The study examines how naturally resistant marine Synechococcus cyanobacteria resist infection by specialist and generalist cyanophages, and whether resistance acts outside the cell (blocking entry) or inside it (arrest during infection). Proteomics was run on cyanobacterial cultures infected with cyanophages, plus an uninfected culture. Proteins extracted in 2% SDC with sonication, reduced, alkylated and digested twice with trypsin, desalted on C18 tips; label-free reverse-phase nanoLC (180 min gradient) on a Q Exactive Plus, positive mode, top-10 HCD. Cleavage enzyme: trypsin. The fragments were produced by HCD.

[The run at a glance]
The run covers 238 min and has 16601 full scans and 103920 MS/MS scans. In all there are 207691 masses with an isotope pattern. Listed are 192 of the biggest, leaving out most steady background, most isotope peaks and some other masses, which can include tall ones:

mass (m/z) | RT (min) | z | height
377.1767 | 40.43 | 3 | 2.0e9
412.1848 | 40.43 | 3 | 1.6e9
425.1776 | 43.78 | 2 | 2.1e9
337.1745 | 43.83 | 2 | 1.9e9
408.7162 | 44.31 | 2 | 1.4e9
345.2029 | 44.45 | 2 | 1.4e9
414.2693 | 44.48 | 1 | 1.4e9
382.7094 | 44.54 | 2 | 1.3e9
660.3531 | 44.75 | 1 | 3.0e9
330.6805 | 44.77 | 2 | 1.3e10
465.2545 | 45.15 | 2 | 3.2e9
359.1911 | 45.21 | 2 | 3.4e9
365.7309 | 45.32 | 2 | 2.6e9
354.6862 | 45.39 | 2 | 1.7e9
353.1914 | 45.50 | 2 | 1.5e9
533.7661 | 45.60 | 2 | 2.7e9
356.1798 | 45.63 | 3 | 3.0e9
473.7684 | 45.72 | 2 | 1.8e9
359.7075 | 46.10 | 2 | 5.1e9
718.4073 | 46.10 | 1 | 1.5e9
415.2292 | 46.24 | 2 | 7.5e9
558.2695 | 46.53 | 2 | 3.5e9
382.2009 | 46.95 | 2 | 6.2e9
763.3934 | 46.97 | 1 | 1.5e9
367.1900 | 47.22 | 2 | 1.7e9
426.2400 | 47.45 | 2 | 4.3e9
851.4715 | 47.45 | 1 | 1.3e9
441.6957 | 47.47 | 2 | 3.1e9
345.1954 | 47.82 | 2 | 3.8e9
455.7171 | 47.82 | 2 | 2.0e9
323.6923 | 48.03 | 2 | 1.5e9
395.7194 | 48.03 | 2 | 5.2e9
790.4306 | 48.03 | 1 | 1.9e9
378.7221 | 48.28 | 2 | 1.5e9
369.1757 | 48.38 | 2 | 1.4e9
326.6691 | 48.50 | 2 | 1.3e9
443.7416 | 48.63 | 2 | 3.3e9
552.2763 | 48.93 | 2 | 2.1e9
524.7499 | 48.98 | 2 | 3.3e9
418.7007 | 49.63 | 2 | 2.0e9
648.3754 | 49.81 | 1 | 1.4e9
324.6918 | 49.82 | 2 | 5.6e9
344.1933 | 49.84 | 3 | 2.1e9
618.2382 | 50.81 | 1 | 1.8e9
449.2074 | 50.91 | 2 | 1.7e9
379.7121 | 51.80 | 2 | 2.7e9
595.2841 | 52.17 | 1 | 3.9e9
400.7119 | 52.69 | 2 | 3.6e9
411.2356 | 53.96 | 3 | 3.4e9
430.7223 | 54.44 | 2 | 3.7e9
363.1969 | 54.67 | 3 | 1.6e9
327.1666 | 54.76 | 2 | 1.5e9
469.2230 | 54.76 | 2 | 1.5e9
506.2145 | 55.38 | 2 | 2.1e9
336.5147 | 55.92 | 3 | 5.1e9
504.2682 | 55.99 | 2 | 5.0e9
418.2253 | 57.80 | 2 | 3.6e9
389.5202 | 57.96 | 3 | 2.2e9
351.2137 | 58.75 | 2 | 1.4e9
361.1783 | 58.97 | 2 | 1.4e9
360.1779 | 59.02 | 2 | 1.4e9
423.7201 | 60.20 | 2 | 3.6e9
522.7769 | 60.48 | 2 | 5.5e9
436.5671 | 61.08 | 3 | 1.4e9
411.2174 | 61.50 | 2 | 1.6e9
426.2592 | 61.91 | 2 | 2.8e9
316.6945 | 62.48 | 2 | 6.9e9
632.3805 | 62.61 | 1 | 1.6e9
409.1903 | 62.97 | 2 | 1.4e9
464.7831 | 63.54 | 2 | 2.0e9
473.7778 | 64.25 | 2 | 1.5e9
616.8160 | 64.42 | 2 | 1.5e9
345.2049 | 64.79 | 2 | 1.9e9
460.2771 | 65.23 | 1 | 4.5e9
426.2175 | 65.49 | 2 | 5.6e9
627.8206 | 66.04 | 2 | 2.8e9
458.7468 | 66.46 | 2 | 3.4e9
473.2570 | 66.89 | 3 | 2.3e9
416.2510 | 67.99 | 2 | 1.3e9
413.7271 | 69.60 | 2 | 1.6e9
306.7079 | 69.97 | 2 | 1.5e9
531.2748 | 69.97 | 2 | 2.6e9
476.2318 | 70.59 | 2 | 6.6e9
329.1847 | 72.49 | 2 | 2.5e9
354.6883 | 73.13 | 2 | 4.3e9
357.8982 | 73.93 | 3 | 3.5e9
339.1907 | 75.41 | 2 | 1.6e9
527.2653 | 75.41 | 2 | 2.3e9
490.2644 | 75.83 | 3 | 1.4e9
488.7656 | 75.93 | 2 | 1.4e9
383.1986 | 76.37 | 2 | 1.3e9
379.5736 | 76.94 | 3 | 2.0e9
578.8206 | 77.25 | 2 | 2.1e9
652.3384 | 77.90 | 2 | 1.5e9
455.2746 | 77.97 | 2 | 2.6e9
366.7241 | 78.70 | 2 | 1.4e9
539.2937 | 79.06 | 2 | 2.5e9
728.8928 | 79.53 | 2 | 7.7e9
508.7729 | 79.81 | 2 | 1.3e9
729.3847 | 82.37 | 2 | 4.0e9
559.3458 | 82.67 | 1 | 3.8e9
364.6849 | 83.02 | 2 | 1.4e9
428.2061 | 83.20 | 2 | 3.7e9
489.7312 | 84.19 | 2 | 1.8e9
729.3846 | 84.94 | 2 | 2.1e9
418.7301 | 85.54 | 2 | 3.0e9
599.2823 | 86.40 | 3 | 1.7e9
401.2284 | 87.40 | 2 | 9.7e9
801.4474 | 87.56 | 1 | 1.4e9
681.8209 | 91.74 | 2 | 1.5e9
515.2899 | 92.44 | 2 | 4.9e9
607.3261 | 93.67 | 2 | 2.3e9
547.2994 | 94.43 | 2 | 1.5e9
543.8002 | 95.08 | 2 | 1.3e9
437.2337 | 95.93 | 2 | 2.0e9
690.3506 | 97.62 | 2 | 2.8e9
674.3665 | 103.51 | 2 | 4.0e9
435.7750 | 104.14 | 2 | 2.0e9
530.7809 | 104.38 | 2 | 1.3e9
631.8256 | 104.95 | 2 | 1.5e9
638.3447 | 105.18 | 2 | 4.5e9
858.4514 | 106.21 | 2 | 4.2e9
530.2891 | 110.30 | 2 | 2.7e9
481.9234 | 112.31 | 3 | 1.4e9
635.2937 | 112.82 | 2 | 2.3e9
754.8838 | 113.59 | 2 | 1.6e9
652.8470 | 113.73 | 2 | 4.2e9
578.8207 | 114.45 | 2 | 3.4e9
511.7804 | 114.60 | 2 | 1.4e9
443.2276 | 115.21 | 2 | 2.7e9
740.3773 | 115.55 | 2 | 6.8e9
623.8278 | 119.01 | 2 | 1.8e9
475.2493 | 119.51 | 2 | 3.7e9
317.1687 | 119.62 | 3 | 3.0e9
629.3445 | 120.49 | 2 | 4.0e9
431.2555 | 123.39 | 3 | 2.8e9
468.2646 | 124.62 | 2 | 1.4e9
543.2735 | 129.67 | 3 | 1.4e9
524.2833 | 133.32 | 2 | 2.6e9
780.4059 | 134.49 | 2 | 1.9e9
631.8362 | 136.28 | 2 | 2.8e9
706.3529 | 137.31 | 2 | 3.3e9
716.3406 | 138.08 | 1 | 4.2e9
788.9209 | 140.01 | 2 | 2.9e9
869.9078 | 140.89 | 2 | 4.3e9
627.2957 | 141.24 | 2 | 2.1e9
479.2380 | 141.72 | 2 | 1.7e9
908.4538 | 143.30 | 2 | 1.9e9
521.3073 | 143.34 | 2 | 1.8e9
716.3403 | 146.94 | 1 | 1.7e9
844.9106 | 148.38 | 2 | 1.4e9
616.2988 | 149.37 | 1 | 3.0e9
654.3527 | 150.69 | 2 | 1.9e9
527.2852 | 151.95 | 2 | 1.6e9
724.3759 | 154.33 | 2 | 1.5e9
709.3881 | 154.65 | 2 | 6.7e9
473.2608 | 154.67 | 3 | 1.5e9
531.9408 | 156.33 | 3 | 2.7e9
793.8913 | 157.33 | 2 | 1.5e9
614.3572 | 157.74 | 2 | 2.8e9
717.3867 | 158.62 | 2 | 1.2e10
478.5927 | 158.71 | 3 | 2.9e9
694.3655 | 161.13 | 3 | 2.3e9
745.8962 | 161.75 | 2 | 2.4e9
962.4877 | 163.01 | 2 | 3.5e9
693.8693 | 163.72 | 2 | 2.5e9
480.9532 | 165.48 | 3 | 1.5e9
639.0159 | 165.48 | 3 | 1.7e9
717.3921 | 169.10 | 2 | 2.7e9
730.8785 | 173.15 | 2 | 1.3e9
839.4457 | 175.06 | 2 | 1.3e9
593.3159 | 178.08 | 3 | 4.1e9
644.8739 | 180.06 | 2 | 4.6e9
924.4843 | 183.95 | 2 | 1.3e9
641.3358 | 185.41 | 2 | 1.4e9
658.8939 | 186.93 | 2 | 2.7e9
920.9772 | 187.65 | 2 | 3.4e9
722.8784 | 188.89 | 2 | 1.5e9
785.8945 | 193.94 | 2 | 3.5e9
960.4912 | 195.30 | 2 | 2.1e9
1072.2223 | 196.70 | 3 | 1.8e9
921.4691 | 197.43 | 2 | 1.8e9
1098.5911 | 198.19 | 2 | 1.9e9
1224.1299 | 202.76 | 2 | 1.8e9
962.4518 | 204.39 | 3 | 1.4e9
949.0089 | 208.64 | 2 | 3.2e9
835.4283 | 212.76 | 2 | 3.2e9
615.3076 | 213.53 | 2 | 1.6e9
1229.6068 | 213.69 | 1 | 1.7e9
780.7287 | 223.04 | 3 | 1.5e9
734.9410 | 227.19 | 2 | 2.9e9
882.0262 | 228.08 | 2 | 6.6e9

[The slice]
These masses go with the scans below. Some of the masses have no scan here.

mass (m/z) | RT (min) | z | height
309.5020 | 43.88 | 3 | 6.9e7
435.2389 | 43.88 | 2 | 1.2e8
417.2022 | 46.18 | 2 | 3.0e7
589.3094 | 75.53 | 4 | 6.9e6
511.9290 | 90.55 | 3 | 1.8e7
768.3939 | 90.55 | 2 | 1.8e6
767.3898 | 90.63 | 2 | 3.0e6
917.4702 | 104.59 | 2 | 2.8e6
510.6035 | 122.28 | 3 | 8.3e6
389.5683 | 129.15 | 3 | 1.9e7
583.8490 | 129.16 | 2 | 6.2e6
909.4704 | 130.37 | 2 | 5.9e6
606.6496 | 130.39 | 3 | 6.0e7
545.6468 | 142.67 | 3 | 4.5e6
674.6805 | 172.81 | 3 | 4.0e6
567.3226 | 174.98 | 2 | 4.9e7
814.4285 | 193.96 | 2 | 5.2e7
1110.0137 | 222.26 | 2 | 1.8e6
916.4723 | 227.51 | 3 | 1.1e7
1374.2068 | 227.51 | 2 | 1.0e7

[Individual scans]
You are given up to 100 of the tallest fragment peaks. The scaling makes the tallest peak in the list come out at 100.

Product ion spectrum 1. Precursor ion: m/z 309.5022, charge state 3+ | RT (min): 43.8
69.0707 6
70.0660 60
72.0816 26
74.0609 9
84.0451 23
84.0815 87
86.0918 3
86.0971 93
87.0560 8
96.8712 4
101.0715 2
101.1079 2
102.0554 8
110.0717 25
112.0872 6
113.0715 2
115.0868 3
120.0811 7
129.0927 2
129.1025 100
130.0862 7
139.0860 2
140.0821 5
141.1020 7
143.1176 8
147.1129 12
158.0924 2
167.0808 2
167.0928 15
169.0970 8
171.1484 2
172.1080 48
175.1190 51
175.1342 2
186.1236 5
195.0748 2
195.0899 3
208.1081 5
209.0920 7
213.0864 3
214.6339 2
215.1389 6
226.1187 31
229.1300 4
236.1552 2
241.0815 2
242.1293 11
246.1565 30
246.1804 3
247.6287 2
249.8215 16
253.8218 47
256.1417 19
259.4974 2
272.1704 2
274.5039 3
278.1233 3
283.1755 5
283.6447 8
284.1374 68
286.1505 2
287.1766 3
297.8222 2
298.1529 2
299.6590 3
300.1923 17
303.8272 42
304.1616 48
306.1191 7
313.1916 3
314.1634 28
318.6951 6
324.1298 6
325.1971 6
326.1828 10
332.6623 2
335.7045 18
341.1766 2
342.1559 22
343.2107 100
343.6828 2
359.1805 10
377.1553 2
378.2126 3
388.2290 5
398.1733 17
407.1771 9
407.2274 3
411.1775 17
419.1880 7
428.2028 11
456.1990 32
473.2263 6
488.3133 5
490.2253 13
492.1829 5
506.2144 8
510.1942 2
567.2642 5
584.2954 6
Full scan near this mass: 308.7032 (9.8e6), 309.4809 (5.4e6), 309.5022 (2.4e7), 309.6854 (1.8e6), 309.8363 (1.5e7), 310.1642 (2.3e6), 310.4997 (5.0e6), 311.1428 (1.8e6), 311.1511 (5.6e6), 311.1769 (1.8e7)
Suggested sequence: (+57.02)-HFNKPAR
Probability correct: 0.75
Alternative assignments: H(+57.02)FNKPAR, 0.10
Ion assignments, taking the likeliest candidate: imm P at 70.0660, imm K-NH3 at 84.0815, imm N at 87.0560, imm K at 101.1079, imm H at 110.0717, imm R-NH3 at 112.0872, imm F at 120.0811, int(PA-CO) at 141.1020, y1-NH3 at 158.0924, a1 at 167.0928, int(PA) at 169.0970, y3++ at 172.1080, y1 at 175.1190, b1 at 195.0899, y2-NH3 at 229.1300, y4++ at 236.1552, y2 at 246.1565, b4-H2O++ at 283.6447, b4-NH3++ at 284.1374, precursor-NH3+++ at 303.8272, precursor-NH3+++ isotope at 304.1616, a2 at 314.1634, y3-H2O at 325.1971, y3-NH3 at 326.1828, b5-NH3++ at 332.6623, b5++ at 341.1766, b2 at 342.1559, y3 at 343.2107, a3 at 428.2028, b3 at 456.1990, b4-NH3 at 567.2642, b4 at 584.2954

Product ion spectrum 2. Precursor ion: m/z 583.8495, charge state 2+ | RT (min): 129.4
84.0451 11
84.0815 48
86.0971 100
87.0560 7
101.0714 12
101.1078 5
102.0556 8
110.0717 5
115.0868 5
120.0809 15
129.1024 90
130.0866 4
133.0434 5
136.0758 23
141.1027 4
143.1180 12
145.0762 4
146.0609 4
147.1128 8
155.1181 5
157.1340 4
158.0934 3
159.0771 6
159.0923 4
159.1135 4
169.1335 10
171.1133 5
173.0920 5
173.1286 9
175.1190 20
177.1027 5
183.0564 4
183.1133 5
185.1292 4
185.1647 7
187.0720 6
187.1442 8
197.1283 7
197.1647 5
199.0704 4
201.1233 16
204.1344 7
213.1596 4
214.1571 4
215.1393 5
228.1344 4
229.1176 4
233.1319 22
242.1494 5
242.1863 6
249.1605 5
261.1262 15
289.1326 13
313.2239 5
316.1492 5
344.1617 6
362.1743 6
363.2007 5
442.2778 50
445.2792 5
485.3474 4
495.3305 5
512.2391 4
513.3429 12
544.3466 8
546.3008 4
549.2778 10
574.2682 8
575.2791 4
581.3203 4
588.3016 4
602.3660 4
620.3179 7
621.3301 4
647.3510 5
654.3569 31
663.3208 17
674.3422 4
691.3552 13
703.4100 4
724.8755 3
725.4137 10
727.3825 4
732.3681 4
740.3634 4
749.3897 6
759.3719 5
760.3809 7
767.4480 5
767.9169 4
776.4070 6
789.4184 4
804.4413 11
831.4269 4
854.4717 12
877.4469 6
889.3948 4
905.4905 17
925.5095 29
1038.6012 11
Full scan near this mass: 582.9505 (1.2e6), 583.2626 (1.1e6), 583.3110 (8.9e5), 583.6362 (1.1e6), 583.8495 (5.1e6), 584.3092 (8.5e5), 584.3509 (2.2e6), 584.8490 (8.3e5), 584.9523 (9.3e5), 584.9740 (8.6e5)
Suggested sequence: KLASLPDPLGR
Probability correct: 0.99
Ion assignments: imm K-NH3 at 84.0815, imm L/I at 86.0971, a1 at 101.1078, y1-NH3 at 158.0934, y1 at 175.1190, b2 at 242.1863, b3 at 313.2239, y4 at 442.2778, a5 at 485.3474, b5-H2O at 495.3305, b5 at 513.3429, y6 at 654.3569, b7 at 725.4137, y7 at 767.4480, y8 at 854.4717, y9 at 925.5095, y10 at 1038.6012

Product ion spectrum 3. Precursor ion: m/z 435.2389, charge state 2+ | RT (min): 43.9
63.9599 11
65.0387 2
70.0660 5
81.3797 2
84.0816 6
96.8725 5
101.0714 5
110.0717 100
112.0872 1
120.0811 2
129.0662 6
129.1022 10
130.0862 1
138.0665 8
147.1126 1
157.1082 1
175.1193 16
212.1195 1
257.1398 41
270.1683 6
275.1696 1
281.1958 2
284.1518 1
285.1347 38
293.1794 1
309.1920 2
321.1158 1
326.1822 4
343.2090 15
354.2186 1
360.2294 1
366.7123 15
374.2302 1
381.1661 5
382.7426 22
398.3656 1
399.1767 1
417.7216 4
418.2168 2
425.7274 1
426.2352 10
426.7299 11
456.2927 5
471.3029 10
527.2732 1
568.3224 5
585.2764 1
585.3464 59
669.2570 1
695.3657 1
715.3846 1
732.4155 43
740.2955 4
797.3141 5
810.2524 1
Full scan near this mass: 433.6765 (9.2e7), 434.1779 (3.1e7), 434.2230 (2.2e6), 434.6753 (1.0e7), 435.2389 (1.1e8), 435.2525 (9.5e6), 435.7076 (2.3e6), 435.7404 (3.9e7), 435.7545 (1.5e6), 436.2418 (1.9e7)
Suggested sequence: HFNKPAR
Probability correct: 0.90
Ion assignments: imm P at 70.0660, imm K-NH3 at 84.0816, imm H at 110.0717, imm R-NH3 at 112.0872, imm F at 120.0811, y1-H2O at 157.1082, y1 at 175.1193, a2 at 257.1398, b2 at 285.1347, y5++ at 293.1794, y3-NH3 at 326.1822, y3 at 343.2090, y6++ at 366.7123, b3-H2O at 381.1661, b3 at 399.1767, precursor-H2O++ at 426.2352, precursor-NH3++ at 426.7299, y4 at 471.3029, b4 at 527.2732, y5-NH3 at 568.3224, y5 at 585.3464, b6 at 695.3657, y6-NH3 at 715.3846, y6 at 732.4155

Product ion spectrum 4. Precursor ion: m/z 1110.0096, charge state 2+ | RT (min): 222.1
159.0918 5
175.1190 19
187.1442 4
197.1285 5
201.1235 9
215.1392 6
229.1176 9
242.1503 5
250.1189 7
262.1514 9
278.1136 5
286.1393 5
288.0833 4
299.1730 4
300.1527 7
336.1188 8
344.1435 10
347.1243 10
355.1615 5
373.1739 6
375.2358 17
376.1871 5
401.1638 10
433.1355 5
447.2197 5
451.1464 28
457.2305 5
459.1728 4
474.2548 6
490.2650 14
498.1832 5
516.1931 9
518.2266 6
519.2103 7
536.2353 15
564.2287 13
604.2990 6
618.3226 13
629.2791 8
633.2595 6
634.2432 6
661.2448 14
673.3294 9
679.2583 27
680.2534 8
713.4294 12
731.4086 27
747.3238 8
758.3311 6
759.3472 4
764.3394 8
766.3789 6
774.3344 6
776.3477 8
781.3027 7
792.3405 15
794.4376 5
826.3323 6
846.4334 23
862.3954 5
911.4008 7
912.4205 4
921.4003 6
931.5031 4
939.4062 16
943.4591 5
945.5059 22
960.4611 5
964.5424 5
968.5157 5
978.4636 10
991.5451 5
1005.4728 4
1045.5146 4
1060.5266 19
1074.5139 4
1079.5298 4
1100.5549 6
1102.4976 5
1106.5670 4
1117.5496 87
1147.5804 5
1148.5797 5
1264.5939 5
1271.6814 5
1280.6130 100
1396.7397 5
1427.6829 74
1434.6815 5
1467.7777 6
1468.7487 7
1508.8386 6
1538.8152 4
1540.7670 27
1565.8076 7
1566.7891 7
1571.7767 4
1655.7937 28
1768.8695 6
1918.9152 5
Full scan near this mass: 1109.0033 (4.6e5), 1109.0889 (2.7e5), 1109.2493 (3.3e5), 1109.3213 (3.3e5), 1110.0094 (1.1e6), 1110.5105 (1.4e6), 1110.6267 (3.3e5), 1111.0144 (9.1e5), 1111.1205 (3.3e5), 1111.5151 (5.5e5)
Suggested sequence: YGDDLDLFYGDVDLQDLSR
Probability correct: 0.99
Ion assignments: y1 at 175.1190, int(LS) at 201.1235, int(DL) at 229.1176, int(LQ) at 242.1503, y2 at 262.1514, int(GDD) at 288.0833, b3 at 336.1188, int(DDL) at 344.1435, y3 at 375.2358, int(DLF) at 376.1871, b4-H2O at 433.1355, b4 at 451.1464, int(DLDL) at 457.2305, int(DDLD) at 459.1728, y4 at 490.2650, a5 at 536.2353, b5 at 564.2287, y5 at 618.3226, b6-H2O at 661.2448, b6 at 679.2583, y6 at 731.4086, b7-H2O at 774.3344, b7 at 792.3405, y7 at 846.4334, b8-H2O at 921.4003, b8 at 939.4062, y8 at 945.5059, y9 at 1060.5266, y10 at 1117.5496, y11 at 1280.6130, y12 at 1427.6829, y13 at 1540.7670, y14 at 1655.7937, y15 at 1768.8695

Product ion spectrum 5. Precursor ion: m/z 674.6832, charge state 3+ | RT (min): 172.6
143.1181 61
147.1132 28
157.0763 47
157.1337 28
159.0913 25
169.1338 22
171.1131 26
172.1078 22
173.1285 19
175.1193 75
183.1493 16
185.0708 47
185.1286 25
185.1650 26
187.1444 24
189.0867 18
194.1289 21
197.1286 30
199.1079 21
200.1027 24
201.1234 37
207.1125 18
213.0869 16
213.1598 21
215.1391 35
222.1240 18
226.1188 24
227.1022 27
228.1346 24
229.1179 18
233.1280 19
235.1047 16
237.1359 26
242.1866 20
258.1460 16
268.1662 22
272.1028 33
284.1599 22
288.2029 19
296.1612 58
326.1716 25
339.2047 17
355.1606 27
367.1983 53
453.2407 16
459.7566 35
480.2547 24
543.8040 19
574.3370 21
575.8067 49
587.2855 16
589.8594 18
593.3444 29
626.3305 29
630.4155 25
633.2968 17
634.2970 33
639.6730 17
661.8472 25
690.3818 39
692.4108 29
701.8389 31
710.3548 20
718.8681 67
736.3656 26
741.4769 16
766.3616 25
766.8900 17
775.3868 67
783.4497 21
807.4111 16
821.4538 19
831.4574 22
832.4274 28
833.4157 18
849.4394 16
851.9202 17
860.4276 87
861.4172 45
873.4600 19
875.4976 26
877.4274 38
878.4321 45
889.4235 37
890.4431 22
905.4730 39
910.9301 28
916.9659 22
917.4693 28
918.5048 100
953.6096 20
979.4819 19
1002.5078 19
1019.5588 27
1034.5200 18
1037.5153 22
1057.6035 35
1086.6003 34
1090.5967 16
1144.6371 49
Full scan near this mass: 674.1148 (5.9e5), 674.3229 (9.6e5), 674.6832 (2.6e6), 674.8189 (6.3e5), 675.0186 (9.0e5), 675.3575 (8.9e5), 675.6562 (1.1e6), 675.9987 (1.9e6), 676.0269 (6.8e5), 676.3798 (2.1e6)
Suggested sequence: unassigned

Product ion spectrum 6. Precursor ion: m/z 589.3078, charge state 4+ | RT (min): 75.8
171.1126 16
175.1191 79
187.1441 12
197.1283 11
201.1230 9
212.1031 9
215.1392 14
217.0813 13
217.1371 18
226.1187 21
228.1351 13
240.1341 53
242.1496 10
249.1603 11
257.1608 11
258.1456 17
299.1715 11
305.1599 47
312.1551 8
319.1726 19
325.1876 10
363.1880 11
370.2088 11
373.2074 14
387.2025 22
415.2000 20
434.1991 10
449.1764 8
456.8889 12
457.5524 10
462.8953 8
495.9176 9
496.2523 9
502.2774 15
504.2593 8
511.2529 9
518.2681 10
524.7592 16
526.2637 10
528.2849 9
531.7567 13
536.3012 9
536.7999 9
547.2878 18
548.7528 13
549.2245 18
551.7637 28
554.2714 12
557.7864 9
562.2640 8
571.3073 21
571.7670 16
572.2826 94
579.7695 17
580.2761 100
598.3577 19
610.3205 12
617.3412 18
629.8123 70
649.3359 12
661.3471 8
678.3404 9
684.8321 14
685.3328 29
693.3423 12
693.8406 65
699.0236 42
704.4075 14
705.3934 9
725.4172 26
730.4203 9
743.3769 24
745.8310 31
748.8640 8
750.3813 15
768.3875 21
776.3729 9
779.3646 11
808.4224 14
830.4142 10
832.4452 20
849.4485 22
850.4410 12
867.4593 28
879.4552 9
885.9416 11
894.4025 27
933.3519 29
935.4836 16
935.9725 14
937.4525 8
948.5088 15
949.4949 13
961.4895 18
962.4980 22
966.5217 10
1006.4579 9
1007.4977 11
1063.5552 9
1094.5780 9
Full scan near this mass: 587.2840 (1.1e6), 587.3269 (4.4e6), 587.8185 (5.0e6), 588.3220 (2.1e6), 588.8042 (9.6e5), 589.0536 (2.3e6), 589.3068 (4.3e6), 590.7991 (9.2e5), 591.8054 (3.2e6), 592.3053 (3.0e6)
Suggested sequence: EKPQVGEVVQVGPGKRN(+0.98)DDGSR with an M+2 precursor
Probability correct: 0.90
Ion assignments: y1 at 175.1191, int(GPG) at 212.1031, int(PQ) at 226.1187, int(QV) at 228.1351, b2-H2O at 240.1341, b2 at 258.1456, y3 at 319.1726, int(PQV) at 325.1876, y4 at 434.1991, y13+++ at 462.8953, y14+++ at 495.9176, y14+++ isotope at 496.2523, int(PQVGE) at 511.2529, y5 at 549.2245, y10++ at 551.7637, y11-NH3++ at 571.7670, y11++ at 580.2761, int(PQVGEV) at 610.3205, y12++ at 629.8123, y13-H2O++ at 684.8321, y13-NH3++ at 685.3328, y13++ at 693.8406, y20+++ at 699.0236, y14++ at 743.3769, b7-H2O at 750.3813, b7 at 768.3875, b8-H2O at 849.4485, b8-NH3 at 850.4410, b8 at 867.4593, y17++ at 885.9416, y18++ at 935.4836, b9-H2O at 948.5088, b9-NH3 at 949.4949, b9 at 966.5217, b10 at 1094.5780

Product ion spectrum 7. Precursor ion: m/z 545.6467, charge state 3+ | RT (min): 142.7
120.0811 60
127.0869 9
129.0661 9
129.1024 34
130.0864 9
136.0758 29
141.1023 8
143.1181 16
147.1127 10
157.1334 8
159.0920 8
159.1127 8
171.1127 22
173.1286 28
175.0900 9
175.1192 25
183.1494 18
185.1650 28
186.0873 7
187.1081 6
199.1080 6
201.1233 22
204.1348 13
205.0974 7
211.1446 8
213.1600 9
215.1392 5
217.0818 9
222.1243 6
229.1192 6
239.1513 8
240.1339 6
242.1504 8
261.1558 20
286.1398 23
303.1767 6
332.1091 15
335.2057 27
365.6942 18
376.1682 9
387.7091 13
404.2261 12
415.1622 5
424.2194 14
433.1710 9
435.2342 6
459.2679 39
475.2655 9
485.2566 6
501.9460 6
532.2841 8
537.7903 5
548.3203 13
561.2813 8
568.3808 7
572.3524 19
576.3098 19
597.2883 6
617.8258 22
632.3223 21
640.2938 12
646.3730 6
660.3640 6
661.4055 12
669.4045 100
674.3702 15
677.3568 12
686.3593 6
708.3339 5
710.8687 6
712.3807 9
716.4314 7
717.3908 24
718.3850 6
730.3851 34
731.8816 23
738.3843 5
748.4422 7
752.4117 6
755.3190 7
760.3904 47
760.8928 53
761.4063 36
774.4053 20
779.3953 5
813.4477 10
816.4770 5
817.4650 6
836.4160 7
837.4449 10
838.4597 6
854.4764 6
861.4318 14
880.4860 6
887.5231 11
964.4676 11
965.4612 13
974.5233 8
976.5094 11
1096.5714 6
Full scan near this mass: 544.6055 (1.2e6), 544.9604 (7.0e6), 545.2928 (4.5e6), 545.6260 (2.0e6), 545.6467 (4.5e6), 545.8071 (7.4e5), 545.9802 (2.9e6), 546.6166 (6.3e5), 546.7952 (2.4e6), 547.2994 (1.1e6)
Suggested sequence: IPSLHLLSPTTATQR
Probability correct: 0.90
Ion assignments: y1 at 175.1192, a2 at 183.1494, b2 at 211.1446, y2 at 303.1767, y7++ at 387.7091, y3 at 404.2261, y4 at 475.2655, b5 at 548.3203, y5 at 576.3098, b6 at 661.4055, y6 at 677.3568, y14-H2O++ at 752.4117, y7 at 774.4053, y8 at 861.4318, y9 at 974.5233

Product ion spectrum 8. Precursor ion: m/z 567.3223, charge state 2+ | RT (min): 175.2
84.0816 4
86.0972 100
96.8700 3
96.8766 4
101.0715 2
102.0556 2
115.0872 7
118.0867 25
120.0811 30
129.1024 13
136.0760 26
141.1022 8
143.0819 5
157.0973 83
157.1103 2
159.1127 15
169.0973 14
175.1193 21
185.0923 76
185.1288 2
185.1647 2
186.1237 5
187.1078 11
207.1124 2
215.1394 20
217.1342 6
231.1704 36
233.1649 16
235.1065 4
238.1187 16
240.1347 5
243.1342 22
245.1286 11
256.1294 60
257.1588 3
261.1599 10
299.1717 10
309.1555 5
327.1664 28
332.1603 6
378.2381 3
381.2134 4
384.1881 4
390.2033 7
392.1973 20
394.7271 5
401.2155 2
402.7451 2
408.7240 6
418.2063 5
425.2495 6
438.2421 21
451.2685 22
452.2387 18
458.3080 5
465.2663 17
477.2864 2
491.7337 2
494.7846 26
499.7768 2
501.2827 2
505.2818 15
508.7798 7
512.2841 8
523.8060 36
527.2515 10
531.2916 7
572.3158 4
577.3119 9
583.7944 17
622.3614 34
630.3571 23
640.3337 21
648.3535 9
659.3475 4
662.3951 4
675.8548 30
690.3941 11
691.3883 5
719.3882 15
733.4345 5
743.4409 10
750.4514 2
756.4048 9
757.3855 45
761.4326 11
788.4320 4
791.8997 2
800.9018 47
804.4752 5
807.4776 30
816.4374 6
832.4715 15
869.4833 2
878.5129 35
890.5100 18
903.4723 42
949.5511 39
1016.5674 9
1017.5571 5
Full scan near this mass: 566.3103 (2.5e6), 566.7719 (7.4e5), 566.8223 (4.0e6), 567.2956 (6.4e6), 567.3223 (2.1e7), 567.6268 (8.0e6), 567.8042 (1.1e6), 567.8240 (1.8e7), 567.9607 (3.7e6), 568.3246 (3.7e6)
Suggested sequence: SPAAGKPFFLV
Probability correct: 0.99
Ion assignments: imm K-NH3 at 84.0816, imm L/I at 86.0972, int(AA-CO) at 115.0872, y1 at 118.0867, imm F at 120.0811, int(PA-CO) at 141.1022, int(AA) at 143.0819, a2 at 157.0973, int(PA) at 169.0973, b2 at 185.0923, int(GK) at 186.1237, int(PF-CO) at 217.1342, y2 at 231.1704, int(FL-CO) at 233.1649, b3-H2O at 238.1187, int(PAA) at 240.1347, int(PF) at 245.1286, b3 at 256.1294, int(AGK) at 257.1588, int(FL) at 261.1599, a4 at 299.1717, b4-H2O at 309.1555, b4 at 327.1664, y3 at 378.2381, b5 at 384.1881, int(PFF) at 392.1973, int(PAAGK) at 425.2495, b9++ at 452.2387, b10-H2O++ at 499.7768, int(PFFL) at 505.2818, b10++ at 508.7798, b6 at 512.2841, y10++ at 523.8060, y5 at 622.3614, y6-NH3 at 733.4345, y6 at 750.4514, b8 at 756.4048, y7 at 807.4776, y8 at 878.5129, b9 at 903.4723, y9 at 949.5511

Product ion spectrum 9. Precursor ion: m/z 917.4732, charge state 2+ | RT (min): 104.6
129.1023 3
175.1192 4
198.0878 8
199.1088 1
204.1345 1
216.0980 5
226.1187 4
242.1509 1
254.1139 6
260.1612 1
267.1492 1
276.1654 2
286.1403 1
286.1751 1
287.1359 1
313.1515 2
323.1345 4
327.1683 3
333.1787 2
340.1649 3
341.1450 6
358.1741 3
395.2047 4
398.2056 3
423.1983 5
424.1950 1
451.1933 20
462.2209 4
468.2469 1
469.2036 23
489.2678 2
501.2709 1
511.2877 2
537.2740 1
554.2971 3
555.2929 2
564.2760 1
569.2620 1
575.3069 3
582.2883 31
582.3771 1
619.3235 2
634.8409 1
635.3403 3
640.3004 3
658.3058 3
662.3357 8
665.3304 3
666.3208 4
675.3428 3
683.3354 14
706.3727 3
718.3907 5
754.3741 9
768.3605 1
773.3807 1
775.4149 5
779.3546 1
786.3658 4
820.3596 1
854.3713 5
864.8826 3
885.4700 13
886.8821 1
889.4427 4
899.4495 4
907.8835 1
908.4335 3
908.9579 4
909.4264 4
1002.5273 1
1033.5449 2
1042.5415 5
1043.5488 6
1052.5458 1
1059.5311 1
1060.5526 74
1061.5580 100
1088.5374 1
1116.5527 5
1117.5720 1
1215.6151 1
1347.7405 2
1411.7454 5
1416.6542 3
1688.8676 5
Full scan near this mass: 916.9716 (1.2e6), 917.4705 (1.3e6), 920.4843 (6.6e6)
Suggested sequence: LGDHPVVGPVGM(+15.99)QELNR
Probability correct: 0.90
Ion assignments: y1 at 175.1192, b3 at 286.1403, a4 at 395.2047, b4 at 423.1983, b6 at 619.3235, y13++ at 706.3727, b7 at 718.3907, b15++ at 773.3807, b8 at 775.4149, precursor-CH4SO++ at 885.4700, precursor-NH3++ at 908.9579, y10-CH4SO at 1052.5458, y9 at 1059.5311, y10 at 1116.5527, y11 at 1215.6151, y13-CH4SO at 1347.7405, y13 at 1411.7454

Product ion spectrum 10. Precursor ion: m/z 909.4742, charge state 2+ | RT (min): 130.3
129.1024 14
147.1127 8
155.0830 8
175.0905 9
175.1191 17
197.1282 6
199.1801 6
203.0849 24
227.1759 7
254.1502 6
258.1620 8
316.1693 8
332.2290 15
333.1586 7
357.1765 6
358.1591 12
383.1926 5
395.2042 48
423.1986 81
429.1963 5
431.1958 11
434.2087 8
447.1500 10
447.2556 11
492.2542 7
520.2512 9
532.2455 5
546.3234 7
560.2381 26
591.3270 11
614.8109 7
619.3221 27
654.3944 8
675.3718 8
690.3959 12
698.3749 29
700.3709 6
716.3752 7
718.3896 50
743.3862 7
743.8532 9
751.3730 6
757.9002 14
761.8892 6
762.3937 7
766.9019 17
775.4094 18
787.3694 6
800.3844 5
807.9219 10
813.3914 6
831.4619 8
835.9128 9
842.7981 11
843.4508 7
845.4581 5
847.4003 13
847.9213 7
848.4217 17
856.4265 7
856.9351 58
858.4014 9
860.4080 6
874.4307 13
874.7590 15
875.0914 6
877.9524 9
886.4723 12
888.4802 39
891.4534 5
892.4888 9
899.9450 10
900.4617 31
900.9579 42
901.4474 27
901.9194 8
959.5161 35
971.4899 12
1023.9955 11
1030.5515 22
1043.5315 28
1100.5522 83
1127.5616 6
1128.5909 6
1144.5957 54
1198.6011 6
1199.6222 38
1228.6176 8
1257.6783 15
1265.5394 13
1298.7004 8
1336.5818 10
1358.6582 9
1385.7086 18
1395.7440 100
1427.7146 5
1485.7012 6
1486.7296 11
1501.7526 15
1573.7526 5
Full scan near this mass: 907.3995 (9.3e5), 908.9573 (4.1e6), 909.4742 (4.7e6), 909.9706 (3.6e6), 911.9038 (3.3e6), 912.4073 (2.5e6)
Relative to scan 9, the neutral mass is about 16.00 Da lighter. Shared peaks include that scan's b4, b6, b7, b8 and y1. Shifted by that mass, divided by the ion's charge: that scan's y9 to 1043.5315, y10 to 1100.5522, y11 to 1199.6222, y13 to 1395.7440, y13++ to 698.3749.
Suggested sequence: LGDHPVVGPVGMQELNR
Probability correct: 0.99
Ion assignments: y1 at 175.1191, int(VGP) at 254.1502, int(ELN) at 357.1765, a4 at 395.2042, b4 at 423.1986, a5 at 492.2542, b5 at 520.2512, a6 at 591.3270, b6 at 619.3221, a7 at 690.3959, y13++ at 698.3749, b7 at 718.3896, y14-H2O++ at 757.9002, y14++ at 766.9019, b8 at 775.4094, precursor-H2O++ at 900.4617, precursor-NH3++ at 900.9579, y9 at 1043.5315, y10 at 1100.5522, y11 at 1199.6222, y12 at 1298.7004, y13 at 1395.7440
Another precursor seems to contribute: MAIDEINAAGGVEVDGKK, 2+, precursor 908.96. Ions: y1 at 147.1127, b2 at 203.0849, b3 at 316.1693, y3 at 332.2290, b4 at 431.1958, y4 at 447.2556, y5 at 546.3234, b5 at 560.2381, y6 at 675.3718, b7 at 787.3694, y8 at 831.4619, b8 at 858.4014, y9 at 888.4802, y10 at 959.5161, y11 at 1030.5515, y12 at 1144.5957, y13 at 1257.6783, y15 at 1501.7526

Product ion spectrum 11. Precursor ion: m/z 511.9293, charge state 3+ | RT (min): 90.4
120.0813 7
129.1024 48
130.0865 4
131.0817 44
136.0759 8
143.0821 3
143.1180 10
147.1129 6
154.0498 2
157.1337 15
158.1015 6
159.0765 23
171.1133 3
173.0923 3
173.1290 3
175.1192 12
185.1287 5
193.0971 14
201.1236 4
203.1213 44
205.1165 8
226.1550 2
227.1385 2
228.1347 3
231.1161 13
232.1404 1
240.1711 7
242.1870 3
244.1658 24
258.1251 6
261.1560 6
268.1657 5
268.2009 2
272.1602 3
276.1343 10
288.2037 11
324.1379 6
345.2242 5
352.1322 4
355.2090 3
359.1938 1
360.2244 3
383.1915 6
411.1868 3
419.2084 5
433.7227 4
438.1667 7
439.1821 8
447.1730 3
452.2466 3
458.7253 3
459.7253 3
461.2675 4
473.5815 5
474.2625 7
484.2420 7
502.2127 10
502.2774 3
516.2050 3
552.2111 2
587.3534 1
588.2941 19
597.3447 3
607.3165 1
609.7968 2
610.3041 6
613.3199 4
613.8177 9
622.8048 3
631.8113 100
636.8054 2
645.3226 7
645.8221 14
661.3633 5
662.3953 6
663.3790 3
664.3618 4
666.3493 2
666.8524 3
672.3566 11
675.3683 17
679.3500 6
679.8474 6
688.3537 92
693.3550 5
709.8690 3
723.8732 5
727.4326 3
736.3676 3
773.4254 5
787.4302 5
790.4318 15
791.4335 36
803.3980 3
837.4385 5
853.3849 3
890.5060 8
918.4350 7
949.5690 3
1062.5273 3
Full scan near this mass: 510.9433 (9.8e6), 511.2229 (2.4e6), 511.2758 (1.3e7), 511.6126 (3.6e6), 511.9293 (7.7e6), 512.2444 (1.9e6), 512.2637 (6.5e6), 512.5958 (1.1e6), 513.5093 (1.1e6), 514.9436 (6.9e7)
Suggested sequence: SALSTRPSMEEAVR
Probability correct: 0.99
Ion assignments: a2 at 131.0817, b2 at 159.0765, y1 at 175.1192, a3 at 244.1658, b3 at 272.1602, y3 at 345.2242, int(TRP) at 355.2090, b4 at 359.1938, y8++ at 459.7253, y4 at 474.2625, y10++ at 588.2941, y11-H2O++ at 622.8048, y11++ at 631.8113, y12-H2O++ at 679.3500, y12-H2O++ isotope at 679.8474, y12++ at 688.3537, y13++ at 723.8732, y8 at 918.4350

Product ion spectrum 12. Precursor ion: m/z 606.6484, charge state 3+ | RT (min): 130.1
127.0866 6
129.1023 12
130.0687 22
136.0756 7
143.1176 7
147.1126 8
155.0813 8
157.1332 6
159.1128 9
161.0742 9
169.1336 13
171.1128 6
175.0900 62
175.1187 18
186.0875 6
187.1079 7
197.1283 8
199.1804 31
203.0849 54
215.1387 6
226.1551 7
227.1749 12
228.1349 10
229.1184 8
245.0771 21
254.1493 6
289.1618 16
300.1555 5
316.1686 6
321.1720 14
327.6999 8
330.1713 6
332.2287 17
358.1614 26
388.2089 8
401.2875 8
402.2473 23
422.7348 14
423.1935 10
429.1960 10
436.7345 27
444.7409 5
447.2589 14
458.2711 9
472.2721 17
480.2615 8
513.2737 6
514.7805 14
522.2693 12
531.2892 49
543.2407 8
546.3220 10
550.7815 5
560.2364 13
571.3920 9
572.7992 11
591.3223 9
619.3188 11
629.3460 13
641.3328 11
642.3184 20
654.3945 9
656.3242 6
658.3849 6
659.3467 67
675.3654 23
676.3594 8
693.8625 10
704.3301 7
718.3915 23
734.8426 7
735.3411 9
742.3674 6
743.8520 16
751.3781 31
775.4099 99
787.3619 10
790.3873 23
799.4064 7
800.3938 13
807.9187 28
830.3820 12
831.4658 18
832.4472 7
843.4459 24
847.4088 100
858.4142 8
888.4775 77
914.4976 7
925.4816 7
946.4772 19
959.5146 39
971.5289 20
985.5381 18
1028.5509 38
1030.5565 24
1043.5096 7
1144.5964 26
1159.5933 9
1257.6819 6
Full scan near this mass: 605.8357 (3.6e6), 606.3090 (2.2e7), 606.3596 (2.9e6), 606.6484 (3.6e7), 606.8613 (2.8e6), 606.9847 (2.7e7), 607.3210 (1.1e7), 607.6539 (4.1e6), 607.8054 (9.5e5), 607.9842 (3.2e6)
The same neutral mass as scan 10, in a different charge state and at about the same time. Recurring here: scan 10's b6, b7, b8 and y1.
Suggested sequence: LGDHPVVGPVGMQELNR
Probability correct: 0.99
Ion assignments: int(GP-CO) at 127.0866, a2 at 143.1176, int(GP) at 155.0813, int(PV-CO) at 169.1336, b2 at 171.1128, y1 at 175.1187, int(PV) at 197.1283, int(LN) at 228.1349, int(VGP) at 254.1493, y2 at 289.1618, y5-H2O++ at 321.1720, b8++ at 388.2089, y3 at 402.2473, b9++ at 436.7345, y4-H2O at 513.2737, b11++ at 514.7805, y9++ at 522.2693, y4 at 531.2892, y10++ at 550.7815, a6 at 591.3223, b6 at 619.3188, y5-H2O at 641.3328, y5-NH3 at 642.3184, y5 at 659.3467, b7 at 718.3915, b8 at 775.4099, y6 at 790.3873, y7-NH3 at 830.3820, y7 at 847.4088, y8 at 946.4772, b10 at 971.5289, b11 at 1028.5509, b12 at 1159.5933
Another precursor seems to contribute: MAIDEINAAGGVEVDGKK, 3+, precursor 606.31. Ions: y1 at 147.1126, b2 at 203.0849, b3 at 316.1686, y3 at 332.2287, y4 at 447.2589, y5 at 546.3220, b5 at 560.2364, y6 at 675.3654, b7 at 787.3619, y9 at 888.4775, y10 at 959.5146, y11 at 1030.5565, y12 at 1144.5964, y13 at 1257.6819

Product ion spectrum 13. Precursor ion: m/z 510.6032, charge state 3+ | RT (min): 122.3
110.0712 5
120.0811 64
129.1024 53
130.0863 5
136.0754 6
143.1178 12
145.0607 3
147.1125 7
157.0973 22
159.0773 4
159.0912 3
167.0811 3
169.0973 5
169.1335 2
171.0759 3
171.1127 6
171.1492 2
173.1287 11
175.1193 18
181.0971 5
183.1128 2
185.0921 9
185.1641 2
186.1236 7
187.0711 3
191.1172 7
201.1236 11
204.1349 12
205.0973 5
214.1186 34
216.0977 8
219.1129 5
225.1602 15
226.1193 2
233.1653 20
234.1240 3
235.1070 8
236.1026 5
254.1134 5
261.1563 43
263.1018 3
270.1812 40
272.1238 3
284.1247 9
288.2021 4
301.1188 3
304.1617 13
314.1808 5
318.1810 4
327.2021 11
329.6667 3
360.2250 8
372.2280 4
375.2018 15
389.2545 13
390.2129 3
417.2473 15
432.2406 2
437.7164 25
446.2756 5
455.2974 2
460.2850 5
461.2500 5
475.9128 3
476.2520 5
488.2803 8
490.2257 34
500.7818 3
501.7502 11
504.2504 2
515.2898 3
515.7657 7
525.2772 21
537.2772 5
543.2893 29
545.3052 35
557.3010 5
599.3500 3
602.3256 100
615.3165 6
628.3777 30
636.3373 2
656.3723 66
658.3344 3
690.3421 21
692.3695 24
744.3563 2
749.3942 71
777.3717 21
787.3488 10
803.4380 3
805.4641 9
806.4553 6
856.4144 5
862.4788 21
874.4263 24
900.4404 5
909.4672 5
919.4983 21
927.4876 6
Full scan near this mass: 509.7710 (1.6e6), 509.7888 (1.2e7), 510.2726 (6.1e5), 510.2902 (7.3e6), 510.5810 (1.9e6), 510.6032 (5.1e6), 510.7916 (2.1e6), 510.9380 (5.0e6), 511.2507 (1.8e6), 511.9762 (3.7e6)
Suggested sequence: RGELSLPSSIGEER
Probability correct: 0.99
Ion assignments: y1 at 175.1193, int(PSS-H2O) at 254.1134, int(PSS) at 272.1238, y2 at 304.1617, y8++ at 437.7164, y4 at 490.2257, a5 at 515.2898, b5-H2O at 525.2772, b5 at 543.2893, a6 at 628.3777, b6 at 656.3723, y6 at 690.3421, y7 at 777.3717, y8-H2O at 856.4144, y8 at 874.4263, b9 at 927.4876

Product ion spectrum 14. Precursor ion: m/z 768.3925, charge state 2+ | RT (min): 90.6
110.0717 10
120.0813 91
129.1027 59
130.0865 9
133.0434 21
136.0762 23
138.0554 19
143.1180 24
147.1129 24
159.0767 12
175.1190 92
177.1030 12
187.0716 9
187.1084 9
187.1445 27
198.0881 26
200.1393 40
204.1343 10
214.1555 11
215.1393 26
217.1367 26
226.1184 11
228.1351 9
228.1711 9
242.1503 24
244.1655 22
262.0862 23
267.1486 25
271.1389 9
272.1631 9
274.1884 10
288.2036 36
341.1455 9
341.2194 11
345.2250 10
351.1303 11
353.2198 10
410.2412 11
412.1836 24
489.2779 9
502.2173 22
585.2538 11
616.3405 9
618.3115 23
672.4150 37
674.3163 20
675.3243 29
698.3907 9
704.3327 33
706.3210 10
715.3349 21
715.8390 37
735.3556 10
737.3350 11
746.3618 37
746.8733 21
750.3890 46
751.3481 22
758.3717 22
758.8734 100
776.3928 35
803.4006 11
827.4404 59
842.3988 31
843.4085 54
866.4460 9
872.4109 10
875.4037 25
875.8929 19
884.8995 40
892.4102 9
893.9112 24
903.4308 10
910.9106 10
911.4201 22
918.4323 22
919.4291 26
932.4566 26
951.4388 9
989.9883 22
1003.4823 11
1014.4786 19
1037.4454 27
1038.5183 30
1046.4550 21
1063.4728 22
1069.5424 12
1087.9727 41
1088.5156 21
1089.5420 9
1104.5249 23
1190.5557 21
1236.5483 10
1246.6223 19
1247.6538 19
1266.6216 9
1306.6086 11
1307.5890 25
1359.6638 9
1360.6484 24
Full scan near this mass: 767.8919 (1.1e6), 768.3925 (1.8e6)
Suggested sequence: SALSTRPSMEEAVR with an M+2 precursor
Probability correct: 0.60
Ion assignments: b2 at 159.0767, y1 at 175.1190, a3 at 244.1655, b3 at 272.1631, y2 at 274.1884, y3 at 345.2250, b6 at 616.3405, precursor-H2O++ at 758.3717, precursor-NH3++ at 758.8734, y8 at 918.4323, y8 isotope at 919.4291, b13 at 1359.6638

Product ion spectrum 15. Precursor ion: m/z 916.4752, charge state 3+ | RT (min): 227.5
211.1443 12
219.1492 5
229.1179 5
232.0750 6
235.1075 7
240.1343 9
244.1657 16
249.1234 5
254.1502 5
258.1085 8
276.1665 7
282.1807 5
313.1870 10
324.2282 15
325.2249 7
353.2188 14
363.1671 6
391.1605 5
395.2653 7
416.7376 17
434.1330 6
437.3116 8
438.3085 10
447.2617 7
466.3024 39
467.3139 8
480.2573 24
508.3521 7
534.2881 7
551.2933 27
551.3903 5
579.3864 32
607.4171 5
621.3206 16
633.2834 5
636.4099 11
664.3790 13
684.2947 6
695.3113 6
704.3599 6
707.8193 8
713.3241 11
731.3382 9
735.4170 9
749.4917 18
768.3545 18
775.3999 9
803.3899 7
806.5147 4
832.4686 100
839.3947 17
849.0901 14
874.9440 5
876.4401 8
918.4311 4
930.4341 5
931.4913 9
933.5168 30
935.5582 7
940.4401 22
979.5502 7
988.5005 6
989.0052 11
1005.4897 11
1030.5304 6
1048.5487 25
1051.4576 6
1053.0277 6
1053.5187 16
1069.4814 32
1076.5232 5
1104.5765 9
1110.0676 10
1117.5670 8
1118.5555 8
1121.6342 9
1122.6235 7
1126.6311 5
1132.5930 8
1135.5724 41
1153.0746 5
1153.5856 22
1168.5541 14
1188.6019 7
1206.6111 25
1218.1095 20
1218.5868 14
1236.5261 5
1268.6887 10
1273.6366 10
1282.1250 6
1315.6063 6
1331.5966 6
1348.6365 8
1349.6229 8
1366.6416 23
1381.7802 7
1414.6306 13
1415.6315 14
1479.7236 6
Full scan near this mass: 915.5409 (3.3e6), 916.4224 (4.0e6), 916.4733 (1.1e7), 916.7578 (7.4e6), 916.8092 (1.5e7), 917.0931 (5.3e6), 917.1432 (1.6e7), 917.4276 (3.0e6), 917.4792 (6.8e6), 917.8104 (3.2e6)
Suggested sequence: AAPLLIGLGEGEFLC(+57.02)ASDTPALAGFTR
Probability correct: 0.99
Ion assignments: int(PL) at 211.1443, int(C(+57.02)A) at 232.0750, b3 at 240.1343, int(FT) at 249.1234, y2 at 276.1665, int(APL) at 282.1807, int(ALAG) at 313.1870, int(PLL) at 324.2282, a4 at 325.2249, b4 at 353.2188, int(APLL) at 395.2653, y8++ at 416.7376, int(C(+57.02)ASD) at 434.1330, int(PLLI) at 437.3116, a5 at 438.3085, b5 at 466.3024, y4 at 480.2573, y5 at 551.2933, a6 at 551.3903, b6 at 579.3864, int(PLLIGL) at 607.4171, b7 at 636.4099, y6 at 664.3790, y7 at 735.4170, b8 at 749.4917, b9 at 806.5147, y8 at 832.4686, y9 at 933.5168, b10 at 935.5582, y10-H2O at 1030.5304, y10 at 1048.5487, y11-H2O at 1117.5670, y11-NH3 at 1118.5555, y11 at 1135.5724, y12-H2O at 1188.6019, y12 at 1206.6111, b13 at 1268.6887, y13-H2O at 1348.6365, y13-NH3 at 1349.6229, y13 at 1366.6416, b14 at 1381.7802, y14 at 1479.7236
Another precursor seems to contribute: AGNFGPSVWDEGLTFVETAM(+15.99)SSGGSVK, 3+, precursor 916.10. Ions: y6 at 534.2881, y7 at 621.3206, y8 at 768.3545, y9 at 839.3947, y10 at 940.4401, y11 at 1069.4814, y12 at 1168.5541

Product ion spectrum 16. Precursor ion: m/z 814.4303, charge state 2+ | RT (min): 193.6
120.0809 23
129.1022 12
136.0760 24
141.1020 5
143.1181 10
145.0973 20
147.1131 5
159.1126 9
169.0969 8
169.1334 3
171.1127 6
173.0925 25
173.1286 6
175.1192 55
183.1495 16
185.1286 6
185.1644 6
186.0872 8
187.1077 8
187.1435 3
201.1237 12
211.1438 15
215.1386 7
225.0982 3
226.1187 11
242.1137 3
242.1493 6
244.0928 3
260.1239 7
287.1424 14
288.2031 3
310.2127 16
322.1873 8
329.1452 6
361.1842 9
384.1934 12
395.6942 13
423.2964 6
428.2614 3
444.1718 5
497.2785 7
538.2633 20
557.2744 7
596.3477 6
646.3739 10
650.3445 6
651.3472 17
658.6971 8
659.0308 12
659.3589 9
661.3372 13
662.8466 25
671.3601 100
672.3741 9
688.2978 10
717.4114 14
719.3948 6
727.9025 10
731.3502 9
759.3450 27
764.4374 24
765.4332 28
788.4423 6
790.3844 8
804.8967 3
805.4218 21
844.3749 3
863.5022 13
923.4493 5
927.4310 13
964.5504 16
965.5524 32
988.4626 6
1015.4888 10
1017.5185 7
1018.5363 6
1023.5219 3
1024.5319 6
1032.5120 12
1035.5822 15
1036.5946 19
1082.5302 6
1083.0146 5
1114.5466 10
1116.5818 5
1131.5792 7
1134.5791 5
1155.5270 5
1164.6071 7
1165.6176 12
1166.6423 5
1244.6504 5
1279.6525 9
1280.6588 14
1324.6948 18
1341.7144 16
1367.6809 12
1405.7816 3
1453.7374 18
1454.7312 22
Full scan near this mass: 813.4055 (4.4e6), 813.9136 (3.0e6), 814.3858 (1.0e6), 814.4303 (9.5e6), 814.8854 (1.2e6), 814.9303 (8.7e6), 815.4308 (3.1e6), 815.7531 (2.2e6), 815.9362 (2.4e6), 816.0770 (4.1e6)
Suggested sequence: (+42.01)-MIPIVIEESGRGER
Probability correct: 0.99
Ion assignments: y1 at 175.1192, b2 at 287.1424, int(PIV) at 310.2127, y3 at 361.1842, b3 at 384.1934, y7++ at 395.6942, int(IPIV) at 423.2964, b4 at 497.2785, y5-NH3 at 557.2744, b5 at 596.3477, y6 at 661.3372, b12++ at 662.8466, y12++ at 671.3601, y13-NH3++ at 719.3948, y13++ at 727.9025, y7 at 790.3844, precursor-H2O++ at 805.4218, y9-NH3 at 1015.4888, y9 at 1032.5120, y10-NH3 at 1114.5466, y10 at 1131.5792, y11 at 1244.6504, b12 at 1324.6948, y12 at 1341.7144, b13 at 1453.7374, b13 isotope at 1454.7312
Another precursor seems to contribute: TASSDEATVLLSEFR, 2+, precursor 813.41. Ions: b2 at 173.0925, b3 at 260.1239, y2 at 322.1873, y4 at 538.2633, y5 at 651.3472, y7 at 863.5022, y8 at 964.5504, y9 at 1035.5822, y11 at 1279.6525

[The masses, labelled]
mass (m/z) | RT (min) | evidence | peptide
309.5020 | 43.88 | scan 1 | (+57.02)-HFNKPAR (site uncertain)
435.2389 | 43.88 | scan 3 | HFNKPAR
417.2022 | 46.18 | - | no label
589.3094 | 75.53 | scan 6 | EKPQVGEVVQVGPGKRN(+0.98)DDGSR with an M+2 precursor
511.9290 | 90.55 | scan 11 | SALSTRPSMEEAVR
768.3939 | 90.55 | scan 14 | SALSTRPSMEEAVR with an M+2 precursor (uncertain)
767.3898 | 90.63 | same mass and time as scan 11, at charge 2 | SALSTRPSMEEAVR
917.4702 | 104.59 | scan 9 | LGDHPVVGPVGM(+15.99)QELNR
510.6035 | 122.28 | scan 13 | RGELSLPSSIGEER
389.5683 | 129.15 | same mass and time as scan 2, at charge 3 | KLASLPDPLGR
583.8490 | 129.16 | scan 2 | KLASLPDPLGR
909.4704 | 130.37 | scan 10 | LGDHPVVGPVGMQELNR
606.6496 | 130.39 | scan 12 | LGDHPVVGPVGMQELNR
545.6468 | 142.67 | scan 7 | IPSLHLLSPTTATQR
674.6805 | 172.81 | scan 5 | no label
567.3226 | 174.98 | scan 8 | SPAAGKPFFLV
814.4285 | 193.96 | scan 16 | (+42.01)-MIPIVIEESGRGER
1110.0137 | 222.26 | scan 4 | YGDDLDLFYGDVDLQDLSR
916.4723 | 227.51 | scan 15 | AAPLLIGLGEGEFLC(+57.02)ASDTPALAGFTR
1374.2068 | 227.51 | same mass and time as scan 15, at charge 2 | AAPLLIGLGEGEFLC(+57.02)ASDTPALAGFTR